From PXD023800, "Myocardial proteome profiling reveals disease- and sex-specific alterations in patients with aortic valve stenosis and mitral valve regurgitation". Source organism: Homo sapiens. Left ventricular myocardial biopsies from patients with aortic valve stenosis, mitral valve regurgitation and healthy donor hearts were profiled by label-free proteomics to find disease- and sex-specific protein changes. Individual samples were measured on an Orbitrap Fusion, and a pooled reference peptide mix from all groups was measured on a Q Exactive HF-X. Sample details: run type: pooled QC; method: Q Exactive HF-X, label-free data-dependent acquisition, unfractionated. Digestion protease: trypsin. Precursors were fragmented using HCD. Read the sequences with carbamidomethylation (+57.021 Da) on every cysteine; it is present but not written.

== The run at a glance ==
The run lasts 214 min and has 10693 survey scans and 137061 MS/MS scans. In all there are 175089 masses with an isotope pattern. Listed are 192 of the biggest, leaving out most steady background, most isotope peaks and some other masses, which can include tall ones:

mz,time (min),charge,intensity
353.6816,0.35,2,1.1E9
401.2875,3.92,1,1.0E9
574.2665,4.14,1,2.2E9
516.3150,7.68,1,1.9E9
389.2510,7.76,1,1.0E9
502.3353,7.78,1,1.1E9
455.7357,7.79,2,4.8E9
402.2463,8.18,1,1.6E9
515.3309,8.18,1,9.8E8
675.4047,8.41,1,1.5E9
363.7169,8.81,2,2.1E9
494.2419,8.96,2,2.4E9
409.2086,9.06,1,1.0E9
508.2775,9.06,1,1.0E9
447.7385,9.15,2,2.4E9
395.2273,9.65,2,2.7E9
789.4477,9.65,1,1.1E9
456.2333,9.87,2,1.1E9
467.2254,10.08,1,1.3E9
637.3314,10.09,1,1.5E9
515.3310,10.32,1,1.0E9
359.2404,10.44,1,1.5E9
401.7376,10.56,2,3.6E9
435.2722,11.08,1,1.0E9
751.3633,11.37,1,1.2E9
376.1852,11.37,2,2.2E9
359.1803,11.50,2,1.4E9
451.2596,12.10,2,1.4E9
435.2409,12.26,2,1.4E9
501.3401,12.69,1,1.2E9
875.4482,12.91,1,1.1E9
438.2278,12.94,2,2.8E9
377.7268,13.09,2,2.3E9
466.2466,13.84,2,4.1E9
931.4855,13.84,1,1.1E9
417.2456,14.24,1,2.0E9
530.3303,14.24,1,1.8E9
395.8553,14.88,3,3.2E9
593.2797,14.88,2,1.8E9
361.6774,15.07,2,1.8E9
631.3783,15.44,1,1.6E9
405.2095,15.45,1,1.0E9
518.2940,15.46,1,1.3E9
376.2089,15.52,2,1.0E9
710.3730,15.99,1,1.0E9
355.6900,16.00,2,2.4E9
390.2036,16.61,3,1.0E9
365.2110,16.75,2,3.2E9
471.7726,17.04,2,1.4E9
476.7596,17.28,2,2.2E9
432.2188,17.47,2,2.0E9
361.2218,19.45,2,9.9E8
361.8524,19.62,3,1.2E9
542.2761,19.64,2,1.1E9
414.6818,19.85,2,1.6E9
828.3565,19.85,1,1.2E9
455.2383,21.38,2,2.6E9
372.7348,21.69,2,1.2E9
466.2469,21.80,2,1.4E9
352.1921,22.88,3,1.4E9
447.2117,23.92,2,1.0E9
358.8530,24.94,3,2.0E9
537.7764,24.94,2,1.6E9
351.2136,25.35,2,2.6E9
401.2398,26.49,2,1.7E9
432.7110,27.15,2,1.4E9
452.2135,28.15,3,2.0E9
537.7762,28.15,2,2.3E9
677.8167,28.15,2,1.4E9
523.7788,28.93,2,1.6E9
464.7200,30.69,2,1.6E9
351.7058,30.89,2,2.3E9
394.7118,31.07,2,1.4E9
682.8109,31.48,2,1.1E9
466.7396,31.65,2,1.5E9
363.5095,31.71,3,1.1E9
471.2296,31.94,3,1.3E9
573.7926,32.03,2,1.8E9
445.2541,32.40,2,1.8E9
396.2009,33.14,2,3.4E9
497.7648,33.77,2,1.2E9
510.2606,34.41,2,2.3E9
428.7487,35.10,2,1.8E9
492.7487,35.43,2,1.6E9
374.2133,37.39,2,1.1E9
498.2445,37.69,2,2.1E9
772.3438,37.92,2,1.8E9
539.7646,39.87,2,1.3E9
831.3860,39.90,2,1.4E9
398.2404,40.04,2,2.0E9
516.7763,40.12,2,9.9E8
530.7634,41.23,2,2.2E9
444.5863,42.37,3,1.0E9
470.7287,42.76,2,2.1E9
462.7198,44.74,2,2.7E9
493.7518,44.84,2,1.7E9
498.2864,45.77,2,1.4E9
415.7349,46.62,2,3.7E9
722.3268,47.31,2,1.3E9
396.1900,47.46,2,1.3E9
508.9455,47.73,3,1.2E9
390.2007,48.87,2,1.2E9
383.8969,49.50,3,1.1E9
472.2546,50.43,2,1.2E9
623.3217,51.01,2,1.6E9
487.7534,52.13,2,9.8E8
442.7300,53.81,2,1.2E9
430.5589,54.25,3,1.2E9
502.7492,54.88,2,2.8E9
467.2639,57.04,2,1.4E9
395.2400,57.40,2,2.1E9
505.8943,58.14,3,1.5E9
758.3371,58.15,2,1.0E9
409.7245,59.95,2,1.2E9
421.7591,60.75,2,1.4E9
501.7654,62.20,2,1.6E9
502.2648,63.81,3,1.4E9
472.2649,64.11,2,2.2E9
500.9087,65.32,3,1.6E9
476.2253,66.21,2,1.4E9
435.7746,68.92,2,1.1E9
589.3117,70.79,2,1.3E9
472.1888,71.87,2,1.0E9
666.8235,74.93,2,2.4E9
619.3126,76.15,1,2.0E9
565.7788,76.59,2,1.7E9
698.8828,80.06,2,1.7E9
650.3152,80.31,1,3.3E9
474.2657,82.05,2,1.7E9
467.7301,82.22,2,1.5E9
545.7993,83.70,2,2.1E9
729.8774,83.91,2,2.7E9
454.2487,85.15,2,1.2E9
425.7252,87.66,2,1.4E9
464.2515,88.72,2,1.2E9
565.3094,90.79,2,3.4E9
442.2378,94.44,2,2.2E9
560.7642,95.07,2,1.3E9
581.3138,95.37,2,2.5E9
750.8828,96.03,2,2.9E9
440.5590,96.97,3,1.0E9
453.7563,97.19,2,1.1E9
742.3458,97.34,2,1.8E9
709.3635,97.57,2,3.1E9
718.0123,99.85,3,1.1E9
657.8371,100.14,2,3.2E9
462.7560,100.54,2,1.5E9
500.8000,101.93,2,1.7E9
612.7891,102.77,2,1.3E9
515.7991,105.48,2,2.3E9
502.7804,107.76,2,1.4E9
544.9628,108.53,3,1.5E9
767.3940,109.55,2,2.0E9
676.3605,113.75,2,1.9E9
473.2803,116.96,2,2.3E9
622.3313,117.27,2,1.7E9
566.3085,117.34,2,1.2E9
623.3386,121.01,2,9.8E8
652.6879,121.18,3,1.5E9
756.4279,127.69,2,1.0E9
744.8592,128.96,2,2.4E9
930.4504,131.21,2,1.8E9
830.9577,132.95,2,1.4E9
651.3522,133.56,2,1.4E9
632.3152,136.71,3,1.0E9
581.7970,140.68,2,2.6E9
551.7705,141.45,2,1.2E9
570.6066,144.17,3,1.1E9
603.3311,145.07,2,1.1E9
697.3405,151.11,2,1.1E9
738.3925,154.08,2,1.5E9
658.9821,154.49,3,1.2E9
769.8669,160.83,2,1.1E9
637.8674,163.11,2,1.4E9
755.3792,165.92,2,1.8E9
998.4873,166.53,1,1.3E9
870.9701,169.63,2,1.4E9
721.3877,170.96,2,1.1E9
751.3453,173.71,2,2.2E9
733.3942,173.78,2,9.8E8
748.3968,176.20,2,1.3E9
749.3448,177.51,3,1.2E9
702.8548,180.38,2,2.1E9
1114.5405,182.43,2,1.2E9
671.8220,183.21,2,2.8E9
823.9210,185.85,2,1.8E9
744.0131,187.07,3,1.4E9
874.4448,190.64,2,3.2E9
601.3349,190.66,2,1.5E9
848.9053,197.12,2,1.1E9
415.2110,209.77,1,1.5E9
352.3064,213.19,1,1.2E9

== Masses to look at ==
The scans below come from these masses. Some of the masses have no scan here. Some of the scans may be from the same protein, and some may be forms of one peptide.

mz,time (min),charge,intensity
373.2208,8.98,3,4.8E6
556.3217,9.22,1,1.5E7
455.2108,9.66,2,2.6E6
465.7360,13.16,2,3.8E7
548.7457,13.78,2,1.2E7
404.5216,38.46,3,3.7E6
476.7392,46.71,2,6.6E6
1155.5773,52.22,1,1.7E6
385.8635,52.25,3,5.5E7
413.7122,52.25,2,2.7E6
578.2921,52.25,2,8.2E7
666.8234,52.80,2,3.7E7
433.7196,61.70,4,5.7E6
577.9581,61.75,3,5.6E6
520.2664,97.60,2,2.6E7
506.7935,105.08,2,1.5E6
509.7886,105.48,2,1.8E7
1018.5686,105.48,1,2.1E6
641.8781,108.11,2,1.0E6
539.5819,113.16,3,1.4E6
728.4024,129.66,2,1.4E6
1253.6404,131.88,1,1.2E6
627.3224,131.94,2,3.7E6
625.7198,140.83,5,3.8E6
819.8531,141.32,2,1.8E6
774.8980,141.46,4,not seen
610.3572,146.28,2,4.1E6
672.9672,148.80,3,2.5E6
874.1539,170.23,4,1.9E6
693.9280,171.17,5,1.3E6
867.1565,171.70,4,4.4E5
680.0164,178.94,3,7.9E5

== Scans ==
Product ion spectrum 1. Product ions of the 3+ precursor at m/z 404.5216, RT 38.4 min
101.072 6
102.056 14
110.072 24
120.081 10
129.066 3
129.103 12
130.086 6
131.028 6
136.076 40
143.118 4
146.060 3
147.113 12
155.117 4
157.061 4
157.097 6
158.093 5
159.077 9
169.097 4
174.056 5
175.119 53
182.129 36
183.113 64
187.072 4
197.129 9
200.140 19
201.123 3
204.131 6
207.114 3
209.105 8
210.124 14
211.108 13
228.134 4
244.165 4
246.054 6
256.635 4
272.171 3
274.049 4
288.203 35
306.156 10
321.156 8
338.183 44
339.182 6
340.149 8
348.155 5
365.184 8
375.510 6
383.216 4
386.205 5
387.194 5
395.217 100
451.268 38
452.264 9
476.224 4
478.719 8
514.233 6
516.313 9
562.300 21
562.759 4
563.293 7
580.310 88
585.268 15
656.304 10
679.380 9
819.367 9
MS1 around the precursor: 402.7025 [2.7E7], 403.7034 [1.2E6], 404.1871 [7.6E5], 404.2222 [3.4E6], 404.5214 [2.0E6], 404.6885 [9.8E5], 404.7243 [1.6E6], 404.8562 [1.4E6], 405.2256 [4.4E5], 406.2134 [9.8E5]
Sequence: SPAHYAGYW(+31.99)K (75%)
From: Enoyl-CoA delta isomerase 1, mitochondrial (ECI1, P42126), if the peptide is right
Explained peaks:
110.07: immonium H
129.10: y1-H2O
130.09: y1-NH3
136.08: immonium Y
147.11: y1
157.10: a2
228.13: a3
348.16: y2-NH3
365.18: y2
375.51: y9^3
478.72: y7^2
514.23: y8^2
562.76: y9^2
585.27: y4
656.30: y5
819.37: y6

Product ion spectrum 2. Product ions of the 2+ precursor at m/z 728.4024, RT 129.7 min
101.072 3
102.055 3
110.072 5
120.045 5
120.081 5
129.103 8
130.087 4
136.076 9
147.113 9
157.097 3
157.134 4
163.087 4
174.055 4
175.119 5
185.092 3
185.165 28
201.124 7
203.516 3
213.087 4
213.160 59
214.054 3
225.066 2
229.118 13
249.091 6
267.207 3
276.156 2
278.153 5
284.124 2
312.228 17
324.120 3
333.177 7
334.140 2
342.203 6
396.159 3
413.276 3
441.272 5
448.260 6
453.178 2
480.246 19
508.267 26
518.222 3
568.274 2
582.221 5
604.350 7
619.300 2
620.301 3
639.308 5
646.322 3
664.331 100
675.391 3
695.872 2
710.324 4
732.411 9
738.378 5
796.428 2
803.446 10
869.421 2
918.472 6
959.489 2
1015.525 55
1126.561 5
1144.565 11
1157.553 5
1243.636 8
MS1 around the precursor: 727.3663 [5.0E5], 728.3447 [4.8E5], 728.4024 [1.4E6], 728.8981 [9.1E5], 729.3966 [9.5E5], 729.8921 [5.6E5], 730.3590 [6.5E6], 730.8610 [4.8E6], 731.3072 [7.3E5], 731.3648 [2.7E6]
Sequence: VLVEPDAGAGVAVMK (90%)
From: Enoyl-CoA delta isomerase 1, mitochondrial (ECI1, P42126)
Explained peaks:
102.06: immonium E
129.10: y1-H2O
130.09: y1-NH3
147.11: y1
157.10: internal-GV
185.09: internal-PD-CO
185.17: a2
201.12: internal-VE-CO
213.09: internal-PD
213.16: b2
229.12: internal-VE
278.15: y2
284.12: internal-PDA
312.23: b3
342.20: internal-LVE
413.28: a4
441.27: b4
448.26: y4
508.27: y11^2
604.35: y6
675.39: y7
732.41: y8
803.45: y9
918.47: y10
1015.53: y11
1126.56: y12-H2O
1144.57: y12
1243.64: y13

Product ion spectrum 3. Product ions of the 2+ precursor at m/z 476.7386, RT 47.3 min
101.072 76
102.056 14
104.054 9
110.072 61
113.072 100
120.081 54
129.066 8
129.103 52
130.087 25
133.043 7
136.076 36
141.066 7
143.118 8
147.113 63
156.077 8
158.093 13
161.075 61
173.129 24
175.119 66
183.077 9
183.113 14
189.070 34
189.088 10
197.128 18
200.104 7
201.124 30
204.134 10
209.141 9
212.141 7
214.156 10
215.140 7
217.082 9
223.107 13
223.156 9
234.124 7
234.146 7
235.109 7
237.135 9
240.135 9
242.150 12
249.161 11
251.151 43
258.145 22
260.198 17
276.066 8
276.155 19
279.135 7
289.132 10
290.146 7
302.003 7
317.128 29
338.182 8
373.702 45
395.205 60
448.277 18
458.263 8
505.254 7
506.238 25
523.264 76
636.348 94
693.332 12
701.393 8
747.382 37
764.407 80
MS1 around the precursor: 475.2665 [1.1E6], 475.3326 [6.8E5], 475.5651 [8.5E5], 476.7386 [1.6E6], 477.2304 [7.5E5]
Sequence: GMQLQGYR (99%)
From: Aspartate aminotransferase, mitochondrial (GOT2, P00505)
Explained peaks:
101.07: immonium Q
104.05: immonium M
136.08: immonium Y
158.09: y1-NH3
161.08: a2
175.12: y1
189.07: b2
289.13: a3
317.13: b3
338.18: y2
395.21: y3
505.25: y4-H2O
506.24: y4-NH3
523.26: y4
636.35: y5
747.38: y6-NH3
764.41: y6

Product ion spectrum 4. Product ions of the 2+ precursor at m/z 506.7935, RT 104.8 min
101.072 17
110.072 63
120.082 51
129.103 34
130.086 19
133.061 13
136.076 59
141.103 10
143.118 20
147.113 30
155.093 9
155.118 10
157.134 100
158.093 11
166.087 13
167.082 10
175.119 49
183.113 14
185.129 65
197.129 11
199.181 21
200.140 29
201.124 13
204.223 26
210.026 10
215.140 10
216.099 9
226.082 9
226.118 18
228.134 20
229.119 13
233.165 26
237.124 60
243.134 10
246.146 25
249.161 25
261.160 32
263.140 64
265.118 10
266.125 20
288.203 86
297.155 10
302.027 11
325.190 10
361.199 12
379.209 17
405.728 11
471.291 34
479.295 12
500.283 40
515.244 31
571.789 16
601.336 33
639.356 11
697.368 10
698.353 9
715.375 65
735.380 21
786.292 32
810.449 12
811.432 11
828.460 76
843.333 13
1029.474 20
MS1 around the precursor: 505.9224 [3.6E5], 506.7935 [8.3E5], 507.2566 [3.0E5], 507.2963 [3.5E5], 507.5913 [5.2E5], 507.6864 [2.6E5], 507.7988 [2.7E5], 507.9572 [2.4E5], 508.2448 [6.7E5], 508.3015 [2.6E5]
Sequence: AILNTPDLR (99%)
From: Aspartate aminotransferase, mitochondrial (GOT2, P00505)
Explained peaks:
157.13: a2
158.09: y1-NH3
175.12: y1
185.13: b2
288.20: y2
405.73: y7-H2O^2
500.28: y4
601.34: y5
697.37: y6-H2O
698.35: y6-NH3
715.38: y6
810.45: y7-H2O
811.43: y7-NH3
828.46: y7

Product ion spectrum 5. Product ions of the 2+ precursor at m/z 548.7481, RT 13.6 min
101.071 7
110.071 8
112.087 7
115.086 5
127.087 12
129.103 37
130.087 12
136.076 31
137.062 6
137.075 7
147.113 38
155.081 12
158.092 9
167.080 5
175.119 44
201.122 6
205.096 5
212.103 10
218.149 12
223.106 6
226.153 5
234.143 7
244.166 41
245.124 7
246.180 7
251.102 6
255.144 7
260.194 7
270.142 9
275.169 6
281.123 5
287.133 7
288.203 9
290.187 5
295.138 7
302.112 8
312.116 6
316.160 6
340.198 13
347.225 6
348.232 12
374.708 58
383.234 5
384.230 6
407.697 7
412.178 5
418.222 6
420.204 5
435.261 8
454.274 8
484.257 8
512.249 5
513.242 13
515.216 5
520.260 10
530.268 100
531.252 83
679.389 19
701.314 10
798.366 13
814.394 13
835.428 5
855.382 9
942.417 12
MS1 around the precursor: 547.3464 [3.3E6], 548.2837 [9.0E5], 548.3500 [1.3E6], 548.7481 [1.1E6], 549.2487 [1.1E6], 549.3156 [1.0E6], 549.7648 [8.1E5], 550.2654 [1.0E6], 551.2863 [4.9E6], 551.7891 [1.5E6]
Sequence: none found

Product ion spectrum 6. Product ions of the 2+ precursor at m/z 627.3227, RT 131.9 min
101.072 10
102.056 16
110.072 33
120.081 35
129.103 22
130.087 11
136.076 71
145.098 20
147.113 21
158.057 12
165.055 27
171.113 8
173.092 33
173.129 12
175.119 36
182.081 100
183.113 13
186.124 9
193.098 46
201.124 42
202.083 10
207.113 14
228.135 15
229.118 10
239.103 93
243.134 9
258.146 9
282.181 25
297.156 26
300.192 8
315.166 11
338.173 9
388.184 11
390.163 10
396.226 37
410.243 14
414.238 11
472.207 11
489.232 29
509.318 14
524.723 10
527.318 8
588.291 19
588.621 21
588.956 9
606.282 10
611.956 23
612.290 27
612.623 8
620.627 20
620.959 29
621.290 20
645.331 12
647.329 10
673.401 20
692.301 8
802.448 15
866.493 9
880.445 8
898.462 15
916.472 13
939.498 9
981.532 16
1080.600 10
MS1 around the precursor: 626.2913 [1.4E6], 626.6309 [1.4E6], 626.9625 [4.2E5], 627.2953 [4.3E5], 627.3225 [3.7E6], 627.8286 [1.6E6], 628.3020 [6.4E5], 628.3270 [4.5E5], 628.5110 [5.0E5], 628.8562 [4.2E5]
Sequence: ISVAGVTSSNVGY (99%)
From: Aspartate aminotransferase, mitochondrial (GOT2, P00505)
Explained peaks:
136.08: immonium Y
173.13: a2
182.08: y1
183.11: b2-H2O
201.12: b2
228.14: internal-VAG
239.10: y2
258.15: internal-SVA
282.18: b3-H2O
300.19: b3
315.17: internal-SVAG
338.17: y3
388.18: internal-SSNV
390.16: internal-TSSN
410.24: b5-H2O
527.32: b6
898.46: b10-H2O
916.47: b10

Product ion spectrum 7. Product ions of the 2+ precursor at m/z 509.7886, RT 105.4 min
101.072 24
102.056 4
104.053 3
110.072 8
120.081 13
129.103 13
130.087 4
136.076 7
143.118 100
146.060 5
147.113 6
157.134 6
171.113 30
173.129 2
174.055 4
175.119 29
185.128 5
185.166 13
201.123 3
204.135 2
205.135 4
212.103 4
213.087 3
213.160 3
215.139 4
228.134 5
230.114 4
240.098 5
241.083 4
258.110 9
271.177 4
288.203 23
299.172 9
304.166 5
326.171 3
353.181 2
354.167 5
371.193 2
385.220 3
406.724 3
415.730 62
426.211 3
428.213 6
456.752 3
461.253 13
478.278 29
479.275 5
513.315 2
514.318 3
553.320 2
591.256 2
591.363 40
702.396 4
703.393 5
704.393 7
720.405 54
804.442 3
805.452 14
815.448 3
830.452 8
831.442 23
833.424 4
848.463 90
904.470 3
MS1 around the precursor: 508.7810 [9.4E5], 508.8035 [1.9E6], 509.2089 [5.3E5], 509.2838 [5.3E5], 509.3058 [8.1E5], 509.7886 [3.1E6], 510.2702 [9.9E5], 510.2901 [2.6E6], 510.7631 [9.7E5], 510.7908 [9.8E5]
Sequence: AVQELW(+3.99)LR (90%)
From: Enoyl-CoA delta isomerase 1, mitochondrial (ECI1, P42126)
Explained peaks:
101.07: immonium Q
102.06: immonium E
143.12: a2
171.11: b2
175.12: y1
228.13: internal-VQ
230.11: internal-QE-CO
240.10: internal-QE-H2O
258.11: internal-QE
271.18: a3
288.20: y2
299.17: b3
304.17: internal-LW(+3.99)
353.18: internal-QEL-H2O
371.19: internal-QEL
415.73: y6-H2O^2
428.21: b4
461.25: y3-NH3
478.28: y3
591.36: y4
702.40: y5-H2O
720.41: y5
830.45: y6-H2O
831.44: y6-NH3
848.46: y6

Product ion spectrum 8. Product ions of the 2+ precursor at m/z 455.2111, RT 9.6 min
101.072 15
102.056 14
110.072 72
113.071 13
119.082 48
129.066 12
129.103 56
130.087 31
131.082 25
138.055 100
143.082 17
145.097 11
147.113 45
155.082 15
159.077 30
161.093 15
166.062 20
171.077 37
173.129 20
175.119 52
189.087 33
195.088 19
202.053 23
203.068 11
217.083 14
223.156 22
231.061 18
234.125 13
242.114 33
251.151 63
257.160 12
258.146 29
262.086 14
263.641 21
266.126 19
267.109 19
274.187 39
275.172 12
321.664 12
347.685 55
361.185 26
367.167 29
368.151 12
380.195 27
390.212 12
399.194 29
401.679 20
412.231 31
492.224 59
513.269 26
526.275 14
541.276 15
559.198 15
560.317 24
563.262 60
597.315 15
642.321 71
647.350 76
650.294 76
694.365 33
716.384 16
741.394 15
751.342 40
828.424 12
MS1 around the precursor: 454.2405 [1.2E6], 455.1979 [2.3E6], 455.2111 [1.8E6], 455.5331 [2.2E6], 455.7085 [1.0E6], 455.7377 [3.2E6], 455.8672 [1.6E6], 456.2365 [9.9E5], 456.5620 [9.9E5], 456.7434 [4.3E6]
Sequence: ASTSAMADR (99%)
From: Cathepsin Z (CTSZ, Q9UBR2)
Explained peaks:
131.08: a2
159.08: b2
175.12: y1
242.11: b3-H2O
361.19: y3
367.17: y7-H2O^2
492.22: y4
563.26: y5
650.29: y6
751.34: y7

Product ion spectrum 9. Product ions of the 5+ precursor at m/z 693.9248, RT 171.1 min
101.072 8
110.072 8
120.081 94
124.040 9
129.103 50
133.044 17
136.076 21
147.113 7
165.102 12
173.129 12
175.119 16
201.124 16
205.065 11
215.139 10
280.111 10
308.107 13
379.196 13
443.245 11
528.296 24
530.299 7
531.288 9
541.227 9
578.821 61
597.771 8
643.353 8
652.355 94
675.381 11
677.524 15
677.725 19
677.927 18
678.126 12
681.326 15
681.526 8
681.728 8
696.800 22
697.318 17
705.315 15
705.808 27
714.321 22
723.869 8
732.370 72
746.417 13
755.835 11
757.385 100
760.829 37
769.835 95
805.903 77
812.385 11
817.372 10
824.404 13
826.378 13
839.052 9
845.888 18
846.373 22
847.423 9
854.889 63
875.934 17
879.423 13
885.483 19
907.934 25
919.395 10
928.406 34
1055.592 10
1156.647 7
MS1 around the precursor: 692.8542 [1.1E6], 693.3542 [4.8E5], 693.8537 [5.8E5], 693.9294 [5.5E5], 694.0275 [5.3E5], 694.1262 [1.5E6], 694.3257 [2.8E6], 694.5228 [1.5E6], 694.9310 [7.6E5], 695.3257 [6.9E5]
Sequence: EGSTHNW(+3.99)QHITDQIGM(+15.99)FCFTGLKPEQVER (75%)
From: Aspartate aminotransferase, mitochondrial (GOT2, P00505), if the peptide is right
Explained peaks:
101.07: immonium Q
110.07: immonium H
120.08: immonium F
133.04: immonium C(cam)
175.12: y1
205.07: internal-GM(+15.99)
215.14: internal-IT
280.11: internal-FC-CO
308.11: internal-FC
379.20: y6^2
443.25: y7^2
528.30: y9^2
531.29: y4
541.23: b9^2
578.82: y10^2
597.77: b10^2
643.35: y11-H2O^2
652.36: y11^2
696.80: b12-H2O^2
705.81: b12^2
732.37: y12^2
757.39: y6
760.83: b13-H2O^2
769.84: b13^2
805.90: y13^2
817.37: b14-H2O^2
826.38: b14^2
845.89: b15-H2O^2
846.37: b15-NH3^2
847.42: y14-CH4SO^2
854.89: b15^2
875.93: y15-CH4SO^2
879.42: y14^2
885.48: y7
907.93: y15^2
919.40: b16-H2O^2
928.41: b16^2
1055.59: y9

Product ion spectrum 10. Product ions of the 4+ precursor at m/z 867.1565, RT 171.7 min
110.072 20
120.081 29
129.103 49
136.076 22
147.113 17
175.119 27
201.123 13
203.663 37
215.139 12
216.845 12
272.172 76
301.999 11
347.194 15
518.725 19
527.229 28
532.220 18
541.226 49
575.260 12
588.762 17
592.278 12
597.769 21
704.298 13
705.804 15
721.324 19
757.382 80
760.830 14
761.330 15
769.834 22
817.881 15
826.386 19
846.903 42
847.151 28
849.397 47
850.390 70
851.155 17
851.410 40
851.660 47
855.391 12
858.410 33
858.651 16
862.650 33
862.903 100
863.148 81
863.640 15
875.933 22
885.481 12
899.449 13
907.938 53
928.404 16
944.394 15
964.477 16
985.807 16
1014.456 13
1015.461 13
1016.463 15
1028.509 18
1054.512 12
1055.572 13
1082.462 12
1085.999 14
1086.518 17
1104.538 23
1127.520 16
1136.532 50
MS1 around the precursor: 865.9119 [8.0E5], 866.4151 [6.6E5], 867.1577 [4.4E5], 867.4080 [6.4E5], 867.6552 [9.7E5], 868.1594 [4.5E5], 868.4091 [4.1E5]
Sequence: EGSTHNW(+3.99)QHITDQIGM(+15.99)FCFTGLKPEQVER (35%)
From: Aspartate aminotransferase, mitochondrial (GOT2, P00505), if the peptide is right
Explained peaks:
110.07: immonium H
120.08: immonium F
175.12: y1
215.14: internal-IT
532.22: b9-H2O^2
541.23: b9^2
588.76: b10-H2O^2
597.77: b10^2
705.80: b12^2
757.38: y6
760.83: b13-H2O^2
761.33: b13-NH3^2
769.83: b13^2
826.39: b14^2
851.16: precursor-CH4SO^4
851.41: precursor-CH4SO^4 M+1
851.66: precursor-CH4SO^4 M+2
862.65: precursor-H2O^4
862.90: precursor-NH3^4
863.15: precursor-NH3^4 M+1
875.93: y15-CH4SO^2
885.48: y7
907.94: y15^2
928.40: b16^2
944.39: b8
964.48: y16^2
1028.51: y17^2
1055.57: y9
1086.00: y18^2
1104.54: y19-CH4SO^2
1127.52: y19-H2O^2
1136.53: y19^2

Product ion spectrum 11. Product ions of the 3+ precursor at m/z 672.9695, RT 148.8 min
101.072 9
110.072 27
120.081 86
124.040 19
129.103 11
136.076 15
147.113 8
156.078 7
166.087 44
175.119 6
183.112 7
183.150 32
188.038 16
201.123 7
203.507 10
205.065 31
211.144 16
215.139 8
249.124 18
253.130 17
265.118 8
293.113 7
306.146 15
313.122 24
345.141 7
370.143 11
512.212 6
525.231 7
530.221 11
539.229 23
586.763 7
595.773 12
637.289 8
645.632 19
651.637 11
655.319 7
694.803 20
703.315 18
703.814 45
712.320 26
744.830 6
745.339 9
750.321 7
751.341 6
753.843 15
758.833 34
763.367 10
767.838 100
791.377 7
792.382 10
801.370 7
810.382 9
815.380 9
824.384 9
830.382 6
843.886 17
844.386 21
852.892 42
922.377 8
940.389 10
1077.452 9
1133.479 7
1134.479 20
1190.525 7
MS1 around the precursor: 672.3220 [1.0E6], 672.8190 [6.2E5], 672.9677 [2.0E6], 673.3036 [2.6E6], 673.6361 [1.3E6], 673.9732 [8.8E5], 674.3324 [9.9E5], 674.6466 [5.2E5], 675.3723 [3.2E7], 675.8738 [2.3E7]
Sequence: EGSTHNWQHITDQIGM(+15.99)F (99%)
From: Aspartate aminotransferase, mitochondrial (GOT2, P00505)
Explained peaks:
101.07: immonium Q
110.07: immonium H
120.08: immonium F
166.09: y1
205.07: internal-GM(+15.99)
215.14: internal-IT
249.12: y2-CH4SO
306.15: y3-CH4SO
313.12: y2
345.14: internal-TDQ
370.14: y3
512.21: b5
530.22: b9-H2O^2
539.23: b9^2
586.76: b10-H2O^2
595.77: b10^2
637.29: b11-H2O^2
651.64: precursor-CH4SO^3
694.80: b12-H2O^2
703.81: b12^2
744.83: y12-NH3^2
745.34: y12-NH3^2 M+1
758.83: b13-H2O^2
763.37: y7-CH4SO
767.84: b13^2
815.38: b14-H2O^2
824.38: b14^2
843.89: b15-H2O^2
844.39: b15-NH3^2
852.89: b15^2
922.38: b8-H2O
940.39: b8
1077.45: b9
1190.53: b10

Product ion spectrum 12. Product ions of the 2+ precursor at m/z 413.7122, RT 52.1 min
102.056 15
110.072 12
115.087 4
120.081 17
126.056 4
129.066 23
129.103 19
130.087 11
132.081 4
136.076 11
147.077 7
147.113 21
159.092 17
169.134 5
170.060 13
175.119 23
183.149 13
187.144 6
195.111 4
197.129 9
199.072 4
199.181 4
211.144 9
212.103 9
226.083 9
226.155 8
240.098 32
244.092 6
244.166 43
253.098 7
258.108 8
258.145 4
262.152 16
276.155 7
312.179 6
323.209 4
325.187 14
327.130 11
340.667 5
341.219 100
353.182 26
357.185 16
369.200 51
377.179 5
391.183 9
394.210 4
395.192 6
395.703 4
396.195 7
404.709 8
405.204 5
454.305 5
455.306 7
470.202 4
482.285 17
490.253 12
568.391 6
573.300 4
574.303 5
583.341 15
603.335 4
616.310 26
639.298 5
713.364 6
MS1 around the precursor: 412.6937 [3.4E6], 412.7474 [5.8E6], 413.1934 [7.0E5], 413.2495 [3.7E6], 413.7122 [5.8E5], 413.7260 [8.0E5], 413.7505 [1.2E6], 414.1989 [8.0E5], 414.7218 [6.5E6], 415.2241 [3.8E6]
Sequence: ENTIGHR (98%)
From: Enoyl-CoA delta isomerase 1, mitochondrial (ECI1, P42126)
Explained peaks:
102.06: a1
110.07: immonium H
175.12: y1
226.08: b2-H2O
244.09: b2
312.18: y2
327.13: b3-H2O
369.20: y3
404.71: precursor-H2O^2
405.20: precursor-NH3^2
482.29: y4

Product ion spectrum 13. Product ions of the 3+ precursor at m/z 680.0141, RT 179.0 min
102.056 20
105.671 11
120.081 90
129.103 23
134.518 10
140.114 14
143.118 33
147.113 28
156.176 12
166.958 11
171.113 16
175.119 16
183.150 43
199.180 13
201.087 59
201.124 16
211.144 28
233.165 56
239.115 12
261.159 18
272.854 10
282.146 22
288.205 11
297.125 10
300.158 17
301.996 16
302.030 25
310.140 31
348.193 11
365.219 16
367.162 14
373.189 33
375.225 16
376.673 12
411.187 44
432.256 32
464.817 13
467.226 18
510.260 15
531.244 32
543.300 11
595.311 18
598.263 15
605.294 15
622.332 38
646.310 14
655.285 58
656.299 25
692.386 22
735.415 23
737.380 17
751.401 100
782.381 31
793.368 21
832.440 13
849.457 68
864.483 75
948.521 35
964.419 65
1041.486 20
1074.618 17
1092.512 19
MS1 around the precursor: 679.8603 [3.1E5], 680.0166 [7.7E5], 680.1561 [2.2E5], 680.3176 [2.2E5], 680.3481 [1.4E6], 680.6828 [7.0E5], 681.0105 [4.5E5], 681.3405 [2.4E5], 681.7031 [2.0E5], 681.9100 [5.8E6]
Sequence: THVEMGPPDPILGVTEAFK (99%)
From: Aspartate aminotransferase, mitochondrial (GOT2, P00505)
Explained peaks:
102.06: immonium E
120.08: immonium F
129.10: y1-H2O
147.11: y1
239.12: b2
310.14: internal-PPD
348.19: y3-NH3
365.22: y3
367.16: internal-GPPD
376.67: b7^2
467.23: b4
531.24: b10^2
595.31: y5
598.26: b5
655.29: b6
692.39: y13^2
751.40: y7
864.48: y8
964.42: b9
1074.62: y10

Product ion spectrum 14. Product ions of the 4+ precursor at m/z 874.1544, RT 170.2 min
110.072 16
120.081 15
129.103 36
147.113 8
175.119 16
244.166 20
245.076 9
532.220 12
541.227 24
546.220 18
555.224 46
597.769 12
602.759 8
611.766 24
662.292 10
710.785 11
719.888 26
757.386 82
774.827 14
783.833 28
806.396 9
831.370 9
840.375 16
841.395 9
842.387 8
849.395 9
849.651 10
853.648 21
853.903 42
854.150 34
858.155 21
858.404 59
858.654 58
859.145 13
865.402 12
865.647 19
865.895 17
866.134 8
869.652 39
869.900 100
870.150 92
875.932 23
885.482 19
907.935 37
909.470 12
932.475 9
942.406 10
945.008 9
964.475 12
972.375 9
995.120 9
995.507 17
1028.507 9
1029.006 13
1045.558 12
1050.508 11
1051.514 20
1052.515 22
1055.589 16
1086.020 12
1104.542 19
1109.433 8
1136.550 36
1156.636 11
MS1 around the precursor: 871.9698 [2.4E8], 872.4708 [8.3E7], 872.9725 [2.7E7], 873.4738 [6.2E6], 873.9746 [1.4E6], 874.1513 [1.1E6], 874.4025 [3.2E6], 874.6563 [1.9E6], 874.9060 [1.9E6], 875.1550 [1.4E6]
Sequence: EGSTHNW(+31.99)QHITDQIGM(+15.99)FCFTGLKPEQVER (35%)
From: Aspartate aminotransferase, mitochondrial (GOT2, P00505), if the peptide is right
Explained peaks:
110.07: immonium H
120.08: immonium F
175.12: y1
546.22: b9-H2O^2
555.22: b9^2
602.76: b10-H2O^2
611.77: b10^2
662.29: b11^2
757.39: y6
774.83: b13-H2O^2
783.83: b13^2
831.37: b14-H2O^2
840.38: b14^2
858.16: precursor-CH4SO^4
858.40: precursor-CH4SO^4 M+1
858.65: precursor-CH4SO^4 M+2
869.65: precursor-H2O^4
869.90: precursor-NH3^4
870.15: precursor-NH3^4 M+1
875.93: y15-CH4SO^2
885.48: y7
907.94: y15^2
932.48: y16-CH4SO^2
942.41: b16^2
964.48: y16^2
972.38: b8
1028.51: y17^2
1029.01: y17^2 M+1
1055.59: y9
1086.02: y18^2
1104.54: y19-CH4SO^2
1109.43: b9
1136.55: y19^2
1156.64: y10

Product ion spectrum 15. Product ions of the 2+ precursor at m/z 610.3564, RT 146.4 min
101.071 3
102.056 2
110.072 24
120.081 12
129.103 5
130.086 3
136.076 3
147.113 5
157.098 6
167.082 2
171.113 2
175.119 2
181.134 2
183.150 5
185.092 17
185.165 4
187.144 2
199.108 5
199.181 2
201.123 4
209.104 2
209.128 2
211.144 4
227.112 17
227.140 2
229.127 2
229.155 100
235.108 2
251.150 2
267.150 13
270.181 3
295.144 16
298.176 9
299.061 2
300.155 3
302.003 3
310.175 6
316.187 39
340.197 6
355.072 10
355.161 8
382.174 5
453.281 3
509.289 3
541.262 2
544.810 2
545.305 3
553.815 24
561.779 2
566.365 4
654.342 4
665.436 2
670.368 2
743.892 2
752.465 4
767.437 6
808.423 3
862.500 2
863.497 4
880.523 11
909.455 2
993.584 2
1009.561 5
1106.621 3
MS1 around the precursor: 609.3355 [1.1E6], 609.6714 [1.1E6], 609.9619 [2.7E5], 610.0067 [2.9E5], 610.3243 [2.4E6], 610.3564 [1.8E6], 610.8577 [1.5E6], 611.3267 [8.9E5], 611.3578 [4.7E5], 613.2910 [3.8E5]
Sequence: IPEQSVLLLHA (99%)
From: Aspartate aminotransferase, mitochondrial (GOT2, P00505)
Explained peaks:
101.07: immonium Q
102.06: immonium E
110.07: immonium H
183.15: a2
209.10: y2-H2O
211.14: b2
227.11: y2
340.20: y3
355.16: internal-PEQ
453.28: y4
541.26: internal-PEQSV
544.81: y10-H2O^2
545.31: y10-NH3^2
553.82: y10^2
566.37: y5
654.34: b6
665.44: y6
752.47: y7
767.44: b7
862.50: b8-H2O
863.50: b8-NH3
880.52: b8
993.58: b9
1009.56: y9
1106.62: y10

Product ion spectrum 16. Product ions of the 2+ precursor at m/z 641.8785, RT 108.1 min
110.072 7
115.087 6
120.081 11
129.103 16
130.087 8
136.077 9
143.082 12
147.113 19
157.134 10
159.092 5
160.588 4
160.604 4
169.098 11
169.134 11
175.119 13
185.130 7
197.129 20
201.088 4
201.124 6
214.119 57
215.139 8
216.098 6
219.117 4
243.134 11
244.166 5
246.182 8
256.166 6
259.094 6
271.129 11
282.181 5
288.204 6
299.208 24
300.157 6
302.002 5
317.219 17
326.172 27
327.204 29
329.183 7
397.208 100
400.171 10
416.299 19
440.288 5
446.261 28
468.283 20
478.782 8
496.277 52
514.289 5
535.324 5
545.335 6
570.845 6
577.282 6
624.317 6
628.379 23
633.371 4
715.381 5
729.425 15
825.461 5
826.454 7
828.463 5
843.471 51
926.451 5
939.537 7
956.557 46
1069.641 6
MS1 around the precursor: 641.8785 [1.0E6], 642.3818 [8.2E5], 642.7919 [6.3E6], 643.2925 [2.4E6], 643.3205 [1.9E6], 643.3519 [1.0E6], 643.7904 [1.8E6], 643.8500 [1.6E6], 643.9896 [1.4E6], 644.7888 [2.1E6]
Sequence: AAAILNTPDLRK (99%)
From: Aspartate aminotransferase, mitochondrial (GOT2, P00505)
Explained peaks:
115.09: a2
129.10: y1-H2O
130.09: y1-NH3
143.08: b2
147.11: y1
214.12: b3
256.17: internal-AAI
299.21: a4
326.17: internal-PDL
327.20: b4
329.18: internal-LNT
416.30: y3
440.29: b5
478.78: y8^2
535.32: y9^2
570.85: y10^2
628.38: y5
633.37: precursor-NH3^2
729.43: y6
825.46: y7-H2O
843.47: y7
939.54: y8-NH3
956.56: y8
1069.64: y9

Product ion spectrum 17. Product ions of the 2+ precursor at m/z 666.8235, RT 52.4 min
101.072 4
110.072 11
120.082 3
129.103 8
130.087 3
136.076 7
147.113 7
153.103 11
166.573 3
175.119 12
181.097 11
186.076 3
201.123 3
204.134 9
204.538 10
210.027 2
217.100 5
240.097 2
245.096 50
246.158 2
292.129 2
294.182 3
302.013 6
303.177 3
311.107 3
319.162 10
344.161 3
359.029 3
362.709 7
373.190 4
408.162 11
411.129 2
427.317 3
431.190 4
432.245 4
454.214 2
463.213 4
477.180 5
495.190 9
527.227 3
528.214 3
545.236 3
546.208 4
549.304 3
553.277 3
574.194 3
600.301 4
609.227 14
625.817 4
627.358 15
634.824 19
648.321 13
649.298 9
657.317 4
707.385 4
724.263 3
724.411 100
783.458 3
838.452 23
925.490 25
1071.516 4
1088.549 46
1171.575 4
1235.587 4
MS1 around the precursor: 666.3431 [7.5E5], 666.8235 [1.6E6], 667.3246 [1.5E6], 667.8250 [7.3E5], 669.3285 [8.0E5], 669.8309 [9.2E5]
Sequence: PM(+15.99)YSNPPLNGAR (95%)
From: Aspartate aminotransferase, mitochondrial (GOT2, P00505)
Explained peaks:
136.08: immonium Y
175.12: y1
181.10: b2-CH4SO
217.10: a2
245.10: b2
246.16: y2
303.18: y3
311.11: internal-M(+15.99)Y
344.16: b3-CH4SO
362.71: y7^2
408.16: b3
431.19: b4-CH4SO
477.18: b4-H2O
495.19: b4
545.24: b5-CH4SO
609.23: b5
627.36: y6
634.82: precursor-CH4SO^2
707.39: y7-NH3
724.41: y7
838.45: y8
925.49: y9
1071.52: y10-NH3
1088.55: y10
1235.59: y11

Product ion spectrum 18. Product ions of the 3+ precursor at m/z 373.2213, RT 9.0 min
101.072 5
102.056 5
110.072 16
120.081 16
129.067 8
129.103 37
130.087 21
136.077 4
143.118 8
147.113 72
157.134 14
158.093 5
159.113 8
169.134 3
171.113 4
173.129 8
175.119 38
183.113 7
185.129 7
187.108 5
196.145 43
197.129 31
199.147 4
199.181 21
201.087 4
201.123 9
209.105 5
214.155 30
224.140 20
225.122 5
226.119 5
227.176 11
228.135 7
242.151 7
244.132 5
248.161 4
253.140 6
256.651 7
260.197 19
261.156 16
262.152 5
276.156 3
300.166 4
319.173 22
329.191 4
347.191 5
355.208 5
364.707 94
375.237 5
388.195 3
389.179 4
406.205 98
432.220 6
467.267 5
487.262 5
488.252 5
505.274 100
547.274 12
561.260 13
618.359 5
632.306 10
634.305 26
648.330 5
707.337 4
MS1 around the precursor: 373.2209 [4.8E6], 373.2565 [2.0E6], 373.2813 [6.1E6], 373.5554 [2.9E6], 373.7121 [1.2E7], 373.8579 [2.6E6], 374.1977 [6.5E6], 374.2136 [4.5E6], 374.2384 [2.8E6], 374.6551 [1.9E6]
Sequence: no reliable match

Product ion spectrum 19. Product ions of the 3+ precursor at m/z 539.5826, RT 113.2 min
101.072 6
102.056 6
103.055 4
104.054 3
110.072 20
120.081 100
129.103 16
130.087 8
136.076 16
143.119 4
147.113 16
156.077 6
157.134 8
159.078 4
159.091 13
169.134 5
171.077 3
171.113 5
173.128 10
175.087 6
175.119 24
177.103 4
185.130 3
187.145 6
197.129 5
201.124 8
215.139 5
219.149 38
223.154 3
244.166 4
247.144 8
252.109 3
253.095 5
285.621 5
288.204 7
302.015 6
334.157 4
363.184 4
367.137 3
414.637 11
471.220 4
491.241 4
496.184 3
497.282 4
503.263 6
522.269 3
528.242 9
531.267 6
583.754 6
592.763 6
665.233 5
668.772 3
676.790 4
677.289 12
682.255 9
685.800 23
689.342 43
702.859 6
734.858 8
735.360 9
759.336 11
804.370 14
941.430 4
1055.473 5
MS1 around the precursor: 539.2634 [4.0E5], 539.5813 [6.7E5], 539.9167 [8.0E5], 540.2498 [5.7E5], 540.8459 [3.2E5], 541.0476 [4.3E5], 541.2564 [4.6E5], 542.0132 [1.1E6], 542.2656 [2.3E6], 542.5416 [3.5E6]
Sequence: VFWENHDPTQGMR (99%)
From: Mitochondrial peptide methionine sulfoxide reductase (MSRA, Q9UJ68)
Explained peaks:
101.07: immonium Q
102.06: immonium E
104.05: immonium M
110.07: immonium H
120.08: immonium F
159.09: immonium W
175.12: y1
219.15: a2
247.14: b2
252.11: internal-NH
253.10: internal-HD
334.16: internal-FW
363.18: y3
367.14: internal-NHD
471.22: y8^2
491.24: y4
496.18: internal-ENHD
528.24: y9^2
583.75: y10-H2O^2
592.76: y10^2
676.79: y11-H2O^2
677.29: y11-NH3^2
685.80: y11^2
689.34: y6
759.34: y12^2
804.37: y7
941.43: y8
1055.47: y9

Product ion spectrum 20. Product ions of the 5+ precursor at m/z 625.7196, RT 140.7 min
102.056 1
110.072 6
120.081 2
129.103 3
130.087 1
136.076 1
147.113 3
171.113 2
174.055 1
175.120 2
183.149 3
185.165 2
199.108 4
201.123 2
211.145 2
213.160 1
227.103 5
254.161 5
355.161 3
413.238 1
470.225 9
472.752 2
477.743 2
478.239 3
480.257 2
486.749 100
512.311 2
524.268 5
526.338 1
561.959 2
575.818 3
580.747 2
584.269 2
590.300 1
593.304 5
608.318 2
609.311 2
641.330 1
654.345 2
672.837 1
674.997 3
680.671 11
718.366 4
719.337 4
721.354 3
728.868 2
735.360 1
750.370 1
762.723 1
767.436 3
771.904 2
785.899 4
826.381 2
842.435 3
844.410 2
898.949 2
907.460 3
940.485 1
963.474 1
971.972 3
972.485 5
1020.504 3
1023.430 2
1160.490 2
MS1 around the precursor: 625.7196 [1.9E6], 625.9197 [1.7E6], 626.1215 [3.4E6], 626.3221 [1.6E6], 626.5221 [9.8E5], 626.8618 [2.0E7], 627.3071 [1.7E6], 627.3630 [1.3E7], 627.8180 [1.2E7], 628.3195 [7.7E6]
Sequence: IPEQSVLLLHACAHNPTGVDPRPEQW(+31.99)K (35%)
From: Aspartate aminotransferase, mitochondrial (GOT2, P00505), if the peptide is right
Explained peaks:
102.06: immonium E
110.07: immonium H
129.10: y1-H2O
130.09: y1-NH3
147.11: y1
171.11: internal-PT-CO
183.15: a2
185.17: internal-VL-CO
199.11: internal-PT
211.15: b2
213.16: internal-VL
227.10: internal-PE
254.16: internal-PR
355.16: internal-PEQ
470.23: internal-PTGVD
477.74: y7-H2O^2
478.24: y7-NH3^2
480.26: internal-PRPE
486.75: y7^2
561.96: b15^3
608.32: internal-PRPEQ
654.35: b6
672.84: y11^2
718.37: b20^3
719.34: y5
721.35: y12^2
767.44: b7
826.38: internal-PRPEQW(+31.99)
842.44: b15^2
972.49: y7

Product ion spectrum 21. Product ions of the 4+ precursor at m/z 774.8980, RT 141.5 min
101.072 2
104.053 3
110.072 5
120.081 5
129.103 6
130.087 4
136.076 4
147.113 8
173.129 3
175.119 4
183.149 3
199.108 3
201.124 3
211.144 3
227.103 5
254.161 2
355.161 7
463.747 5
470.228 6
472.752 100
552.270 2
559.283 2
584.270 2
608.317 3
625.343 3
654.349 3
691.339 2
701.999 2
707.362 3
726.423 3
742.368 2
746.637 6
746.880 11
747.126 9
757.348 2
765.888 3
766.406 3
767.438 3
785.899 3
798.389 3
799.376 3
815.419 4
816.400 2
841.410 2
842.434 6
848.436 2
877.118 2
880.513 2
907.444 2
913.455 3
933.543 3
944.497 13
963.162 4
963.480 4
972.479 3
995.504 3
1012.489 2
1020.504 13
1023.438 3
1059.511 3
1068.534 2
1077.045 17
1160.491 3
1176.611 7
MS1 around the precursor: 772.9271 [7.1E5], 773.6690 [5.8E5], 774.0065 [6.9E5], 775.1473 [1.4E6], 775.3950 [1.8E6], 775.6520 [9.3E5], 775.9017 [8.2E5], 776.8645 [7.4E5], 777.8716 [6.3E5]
Sequence: IPEQSVLLLHACAHNPTGVDPRPEQW(+3.99)K (35%)
From: Aspartate aminotransferase, mitochondrial (GOT2, P00505), if the peptide is right
Explained peaks:
101.07: immonium Q
110.07: immonium H
129.10: y1-H2O
130.09: y1-NH3
147.11: y1
183.15: a2
199.11: internal-PT
211.14: b2
227.10: internal-PE
254.16: internal-PR
355.16: internal-PEQ
463.75: y7-H2O^2
470.23: internal-PTGVD
472.75: y7^2
608.32: y10^2
654.35: b6
691.34: y5
702.00: y18^3
707.36: y12^2
767.44: b7
798.39: internal-PRPEQW(+3.99)
842.43: b15^2
877.12: y23^3
880.51: b8
944.50: y7
1059.51: y8
1068.53: b20-NH3^2
1077.05: b20^2

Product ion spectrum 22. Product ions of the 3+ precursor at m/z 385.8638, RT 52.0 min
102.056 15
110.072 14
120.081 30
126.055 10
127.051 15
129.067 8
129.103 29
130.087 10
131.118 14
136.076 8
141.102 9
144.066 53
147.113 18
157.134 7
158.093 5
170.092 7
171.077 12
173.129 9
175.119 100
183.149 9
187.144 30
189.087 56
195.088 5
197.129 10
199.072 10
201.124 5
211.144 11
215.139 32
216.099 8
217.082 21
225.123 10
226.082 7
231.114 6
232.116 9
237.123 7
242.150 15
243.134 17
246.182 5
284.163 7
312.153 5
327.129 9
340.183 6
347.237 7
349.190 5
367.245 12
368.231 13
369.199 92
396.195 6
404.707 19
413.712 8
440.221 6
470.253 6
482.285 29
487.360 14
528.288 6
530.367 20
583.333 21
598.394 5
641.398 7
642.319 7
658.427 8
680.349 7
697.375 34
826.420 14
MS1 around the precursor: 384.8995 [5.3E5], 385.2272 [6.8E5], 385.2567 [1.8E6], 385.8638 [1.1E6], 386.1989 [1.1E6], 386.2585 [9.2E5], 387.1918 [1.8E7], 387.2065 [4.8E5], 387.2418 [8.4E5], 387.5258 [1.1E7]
Compared with scan 12, this peptide measures about 329.16 Da heavier. The two peak together, so the shorter may have broken off the longer in the ion source. Shared peaks include that scan's y1, y3 and y4.
Sequence: DTLENTIGHR (99%)
From: Enoyl-CoA delta isomerase 1, mitochondrial (ECI1, P42126)
Explained peaks:
102.06: immonium E
110.07: immonium H
158.09: y1-NH3
175.12: y1
187.14: internal-TL-CO
189.09: a2
195.09: internal-GH
197.13: internal-TL-H2O
199.07: b2-H2O
215.14: internal-TL
216.10: internal-NT
217.08: b2
225.12: internal-LE-H2O
243.13: internal-LE
312.15: b3-H2O
340.18: y6-H2O^2
349.19: y6^2
369.20: y3
404.71: y7-H2O^2
413.71: y7^2
470.25: y8^2
482.29: y4
583.33: y5
680.35: y6-NH3
697.38: y6
826.42: y7

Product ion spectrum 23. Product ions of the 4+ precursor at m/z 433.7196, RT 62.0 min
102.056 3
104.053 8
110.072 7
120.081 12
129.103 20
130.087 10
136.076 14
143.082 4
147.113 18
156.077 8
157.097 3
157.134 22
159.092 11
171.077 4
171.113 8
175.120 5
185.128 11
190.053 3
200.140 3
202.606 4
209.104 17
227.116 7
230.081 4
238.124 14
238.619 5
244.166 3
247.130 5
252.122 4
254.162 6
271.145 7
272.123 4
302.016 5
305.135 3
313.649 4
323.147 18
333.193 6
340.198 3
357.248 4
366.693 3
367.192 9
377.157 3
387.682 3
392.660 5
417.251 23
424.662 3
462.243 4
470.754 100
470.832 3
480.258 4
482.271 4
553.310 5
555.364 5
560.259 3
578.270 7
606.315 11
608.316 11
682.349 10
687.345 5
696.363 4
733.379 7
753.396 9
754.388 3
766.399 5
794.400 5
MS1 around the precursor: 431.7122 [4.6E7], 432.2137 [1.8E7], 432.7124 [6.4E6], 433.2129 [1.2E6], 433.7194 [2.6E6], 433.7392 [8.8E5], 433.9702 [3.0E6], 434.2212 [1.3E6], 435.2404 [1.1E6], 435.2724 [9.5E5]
Sequence: AHNPTGVDPRPEQWK (99%)
From: Aspartate aminotransferase, mitochondrial (GOT2, P00505)
Explained peaks:
102.06: immonium E
110.07: immonium H
129.10: y1-H2O
130.09: y1-NH3
147.11: y1
157.10: internal-GV
159.09: immonium W
209.10: b2
252.12: b5-H2O^2
254.16: internal-PR
272.12: internal-GVD
305.14: b3-H2O
323.15: b3
333.19: y2
387.68: b8-H2O^2
462.24: y7-NH3^2
470.75: y7^2
480.26: internal-PRPE
560.26: b6-H2O
578.27: b6
606.32: y10^2
608.32: internal-PRPEQ
687.35: y5
696.36: y12-H2O^2
794.40: internal-PRPEQW

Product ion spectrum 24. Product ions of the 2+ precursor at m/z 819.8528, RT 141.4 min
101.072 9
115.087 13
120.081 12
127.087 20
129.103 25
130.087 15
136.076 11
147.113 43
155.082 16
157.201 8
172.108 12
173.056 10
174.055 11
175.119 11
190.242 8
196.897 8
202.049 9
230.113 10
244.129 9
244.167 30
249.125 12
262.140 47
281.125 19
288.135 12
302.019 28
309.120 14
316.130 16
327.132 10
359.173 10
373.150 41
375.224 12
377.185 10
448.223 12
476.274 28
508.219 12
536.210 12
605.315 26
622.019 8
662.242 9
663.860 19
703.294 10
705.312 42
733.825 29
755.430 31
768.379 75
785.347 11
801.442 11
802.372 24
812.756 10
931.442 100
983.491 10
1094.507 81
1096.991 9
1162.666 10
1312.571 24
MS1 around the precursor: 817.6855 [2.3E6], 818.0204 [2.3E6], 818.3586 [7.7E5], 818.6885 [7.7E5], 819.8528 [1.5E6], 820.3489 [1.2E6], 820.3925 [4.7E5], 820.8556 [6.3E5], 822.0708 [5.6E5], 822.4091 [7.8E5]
Sequence: GDGPW(+31.99)YYYETIDK (90%)
From: NADH dehydrogenase [ubiquinone] 1 beta subcomplex subunit 5, mitochondrial (NDUFB5, O43674)
Explained peaks:
127.09: internal-GP-CO
129.10: y1-H2O
130.09: y1-NH3
136.08: immonium Y
147.11: y1
155.08: internal-GP
173.06: b2
244.13: y2-H2O
262.14: y2
288.14: internal-PW(+31.99)-CO
309.12: b4-H2O
316.13: internal-PW(+31.99)
327.13: b4
373.15: internal-GPW(+31.99)
375.22: y3
476.27: y4
605.32: y5
705.31: y10^2
733.83: y11^2
768.38: y6
931.44: y7
1094.51: y8
1312.57: y9

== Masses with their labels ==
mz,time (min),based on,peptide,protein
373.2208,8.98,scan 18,no label,-
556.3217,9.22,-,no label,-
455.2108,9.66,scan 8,ASTSAMADR,CTSZ
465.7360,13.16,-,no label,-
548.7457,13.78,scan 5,no label,-
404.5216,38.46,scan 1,SPAHYAGYW(+31.99)K (uncertain),"ECI1, if the peptide is right"
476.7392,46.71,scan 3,GMQLQGYR,GOT2
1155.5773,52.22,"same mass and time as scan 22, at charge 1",DTLENTIGHR,ECI1
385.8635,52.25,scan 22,DTLENTIGHR,ECI1
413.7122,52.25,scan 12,ENTIGHR,ECI1
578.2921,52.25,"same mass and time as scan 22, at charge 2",DTLENTIGHR,ECI1
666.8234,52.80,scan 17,PM(+15.99)YSNPPLNGAR,GOT2
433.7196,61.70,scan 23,AHNPTGVDPRPEQWK,GOT2
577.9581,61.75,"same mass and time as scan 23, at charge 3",AHNPTGVDPRPEQWK,GOT2
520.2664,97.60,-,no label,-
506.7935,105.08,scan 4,AILNTPDLR,GOT2
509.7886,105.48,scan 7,AVQELW(+3.99)LR,ECI1
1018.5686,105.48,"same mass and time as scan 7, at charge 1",AVQELW(+3.99)LR,ECI1
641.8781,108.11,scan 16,AAAILNTPDLRK,GOT2
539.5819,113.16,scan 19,VFWENHDPTQGMR,MSRA
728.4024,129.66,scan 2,VLVEPDAGAGVAVMK,ECI1
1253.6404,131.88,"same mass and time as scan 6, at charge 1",ISVAGVTSSNVGY,GOT2
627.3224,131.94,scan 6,ISVAGVTSSNVGY,GOT2
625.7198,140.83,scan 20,IPEQSVLLLHACAHNPTGVDPRPEQW(+31.99)K (only a guess),"GOT2, if the peptide is right"
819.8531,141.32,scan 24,GDGPW(+31.99)YYYETIDK,NDUFB5
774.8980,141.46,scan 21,IPEQSVLLLHACAHNPTGVDPRPEQW(+3.99)K (only a guess),"GOT2, if the peptide is right"
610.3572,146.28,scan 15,IPEQSVLLLHA,GOT2
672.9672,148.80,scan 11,EGSTHNWQHITDQIGM(+15.99)F,GOT2
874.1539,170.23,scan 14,EGSTHNW(+31.99)QHITDQIGM(+15.99)FCFTGLKPEQVER (only a guess),"GOT2, if the peptide is right"
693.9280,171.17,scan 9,EGSTHNW(+3.99)QHITDQIGM(+15.99)FCFTGLKPEQVER (uncertain),"GOT2, if the peptide is right"
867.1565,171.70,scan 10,EGSTHNW(+3.99)QHITDQIGM(+15.99)FCFTGLKPEQVER (only a guess),"GOT2, if the peptide is right"
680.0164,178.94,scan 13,THVEMGPPDPILGVTEAFK,GOT2

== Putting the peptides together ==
- Scans 2, 7, 12 and 22: 4 peptides of Enoyl-CoA delta isomerase 1, mitochondrial (ECI1, P42126). These scans cover residues 47-61, 127-134 and 191-200 of its 302 residues. Scan 1 may belong here too.
- Scans 3, 4, 6, 11, 13, 15, 16, 17 and 23: 9 peptides of Aspartate aminotransferase, mitochondrial (GOT2, P00505). These scans cover residues 34-52, 173-180, 201-211, 213-227, 314-325, 327-338, 365-381 and 408-420 of its 430 residues. Scans 9, 10, 14, 20 and 21 may belong here too.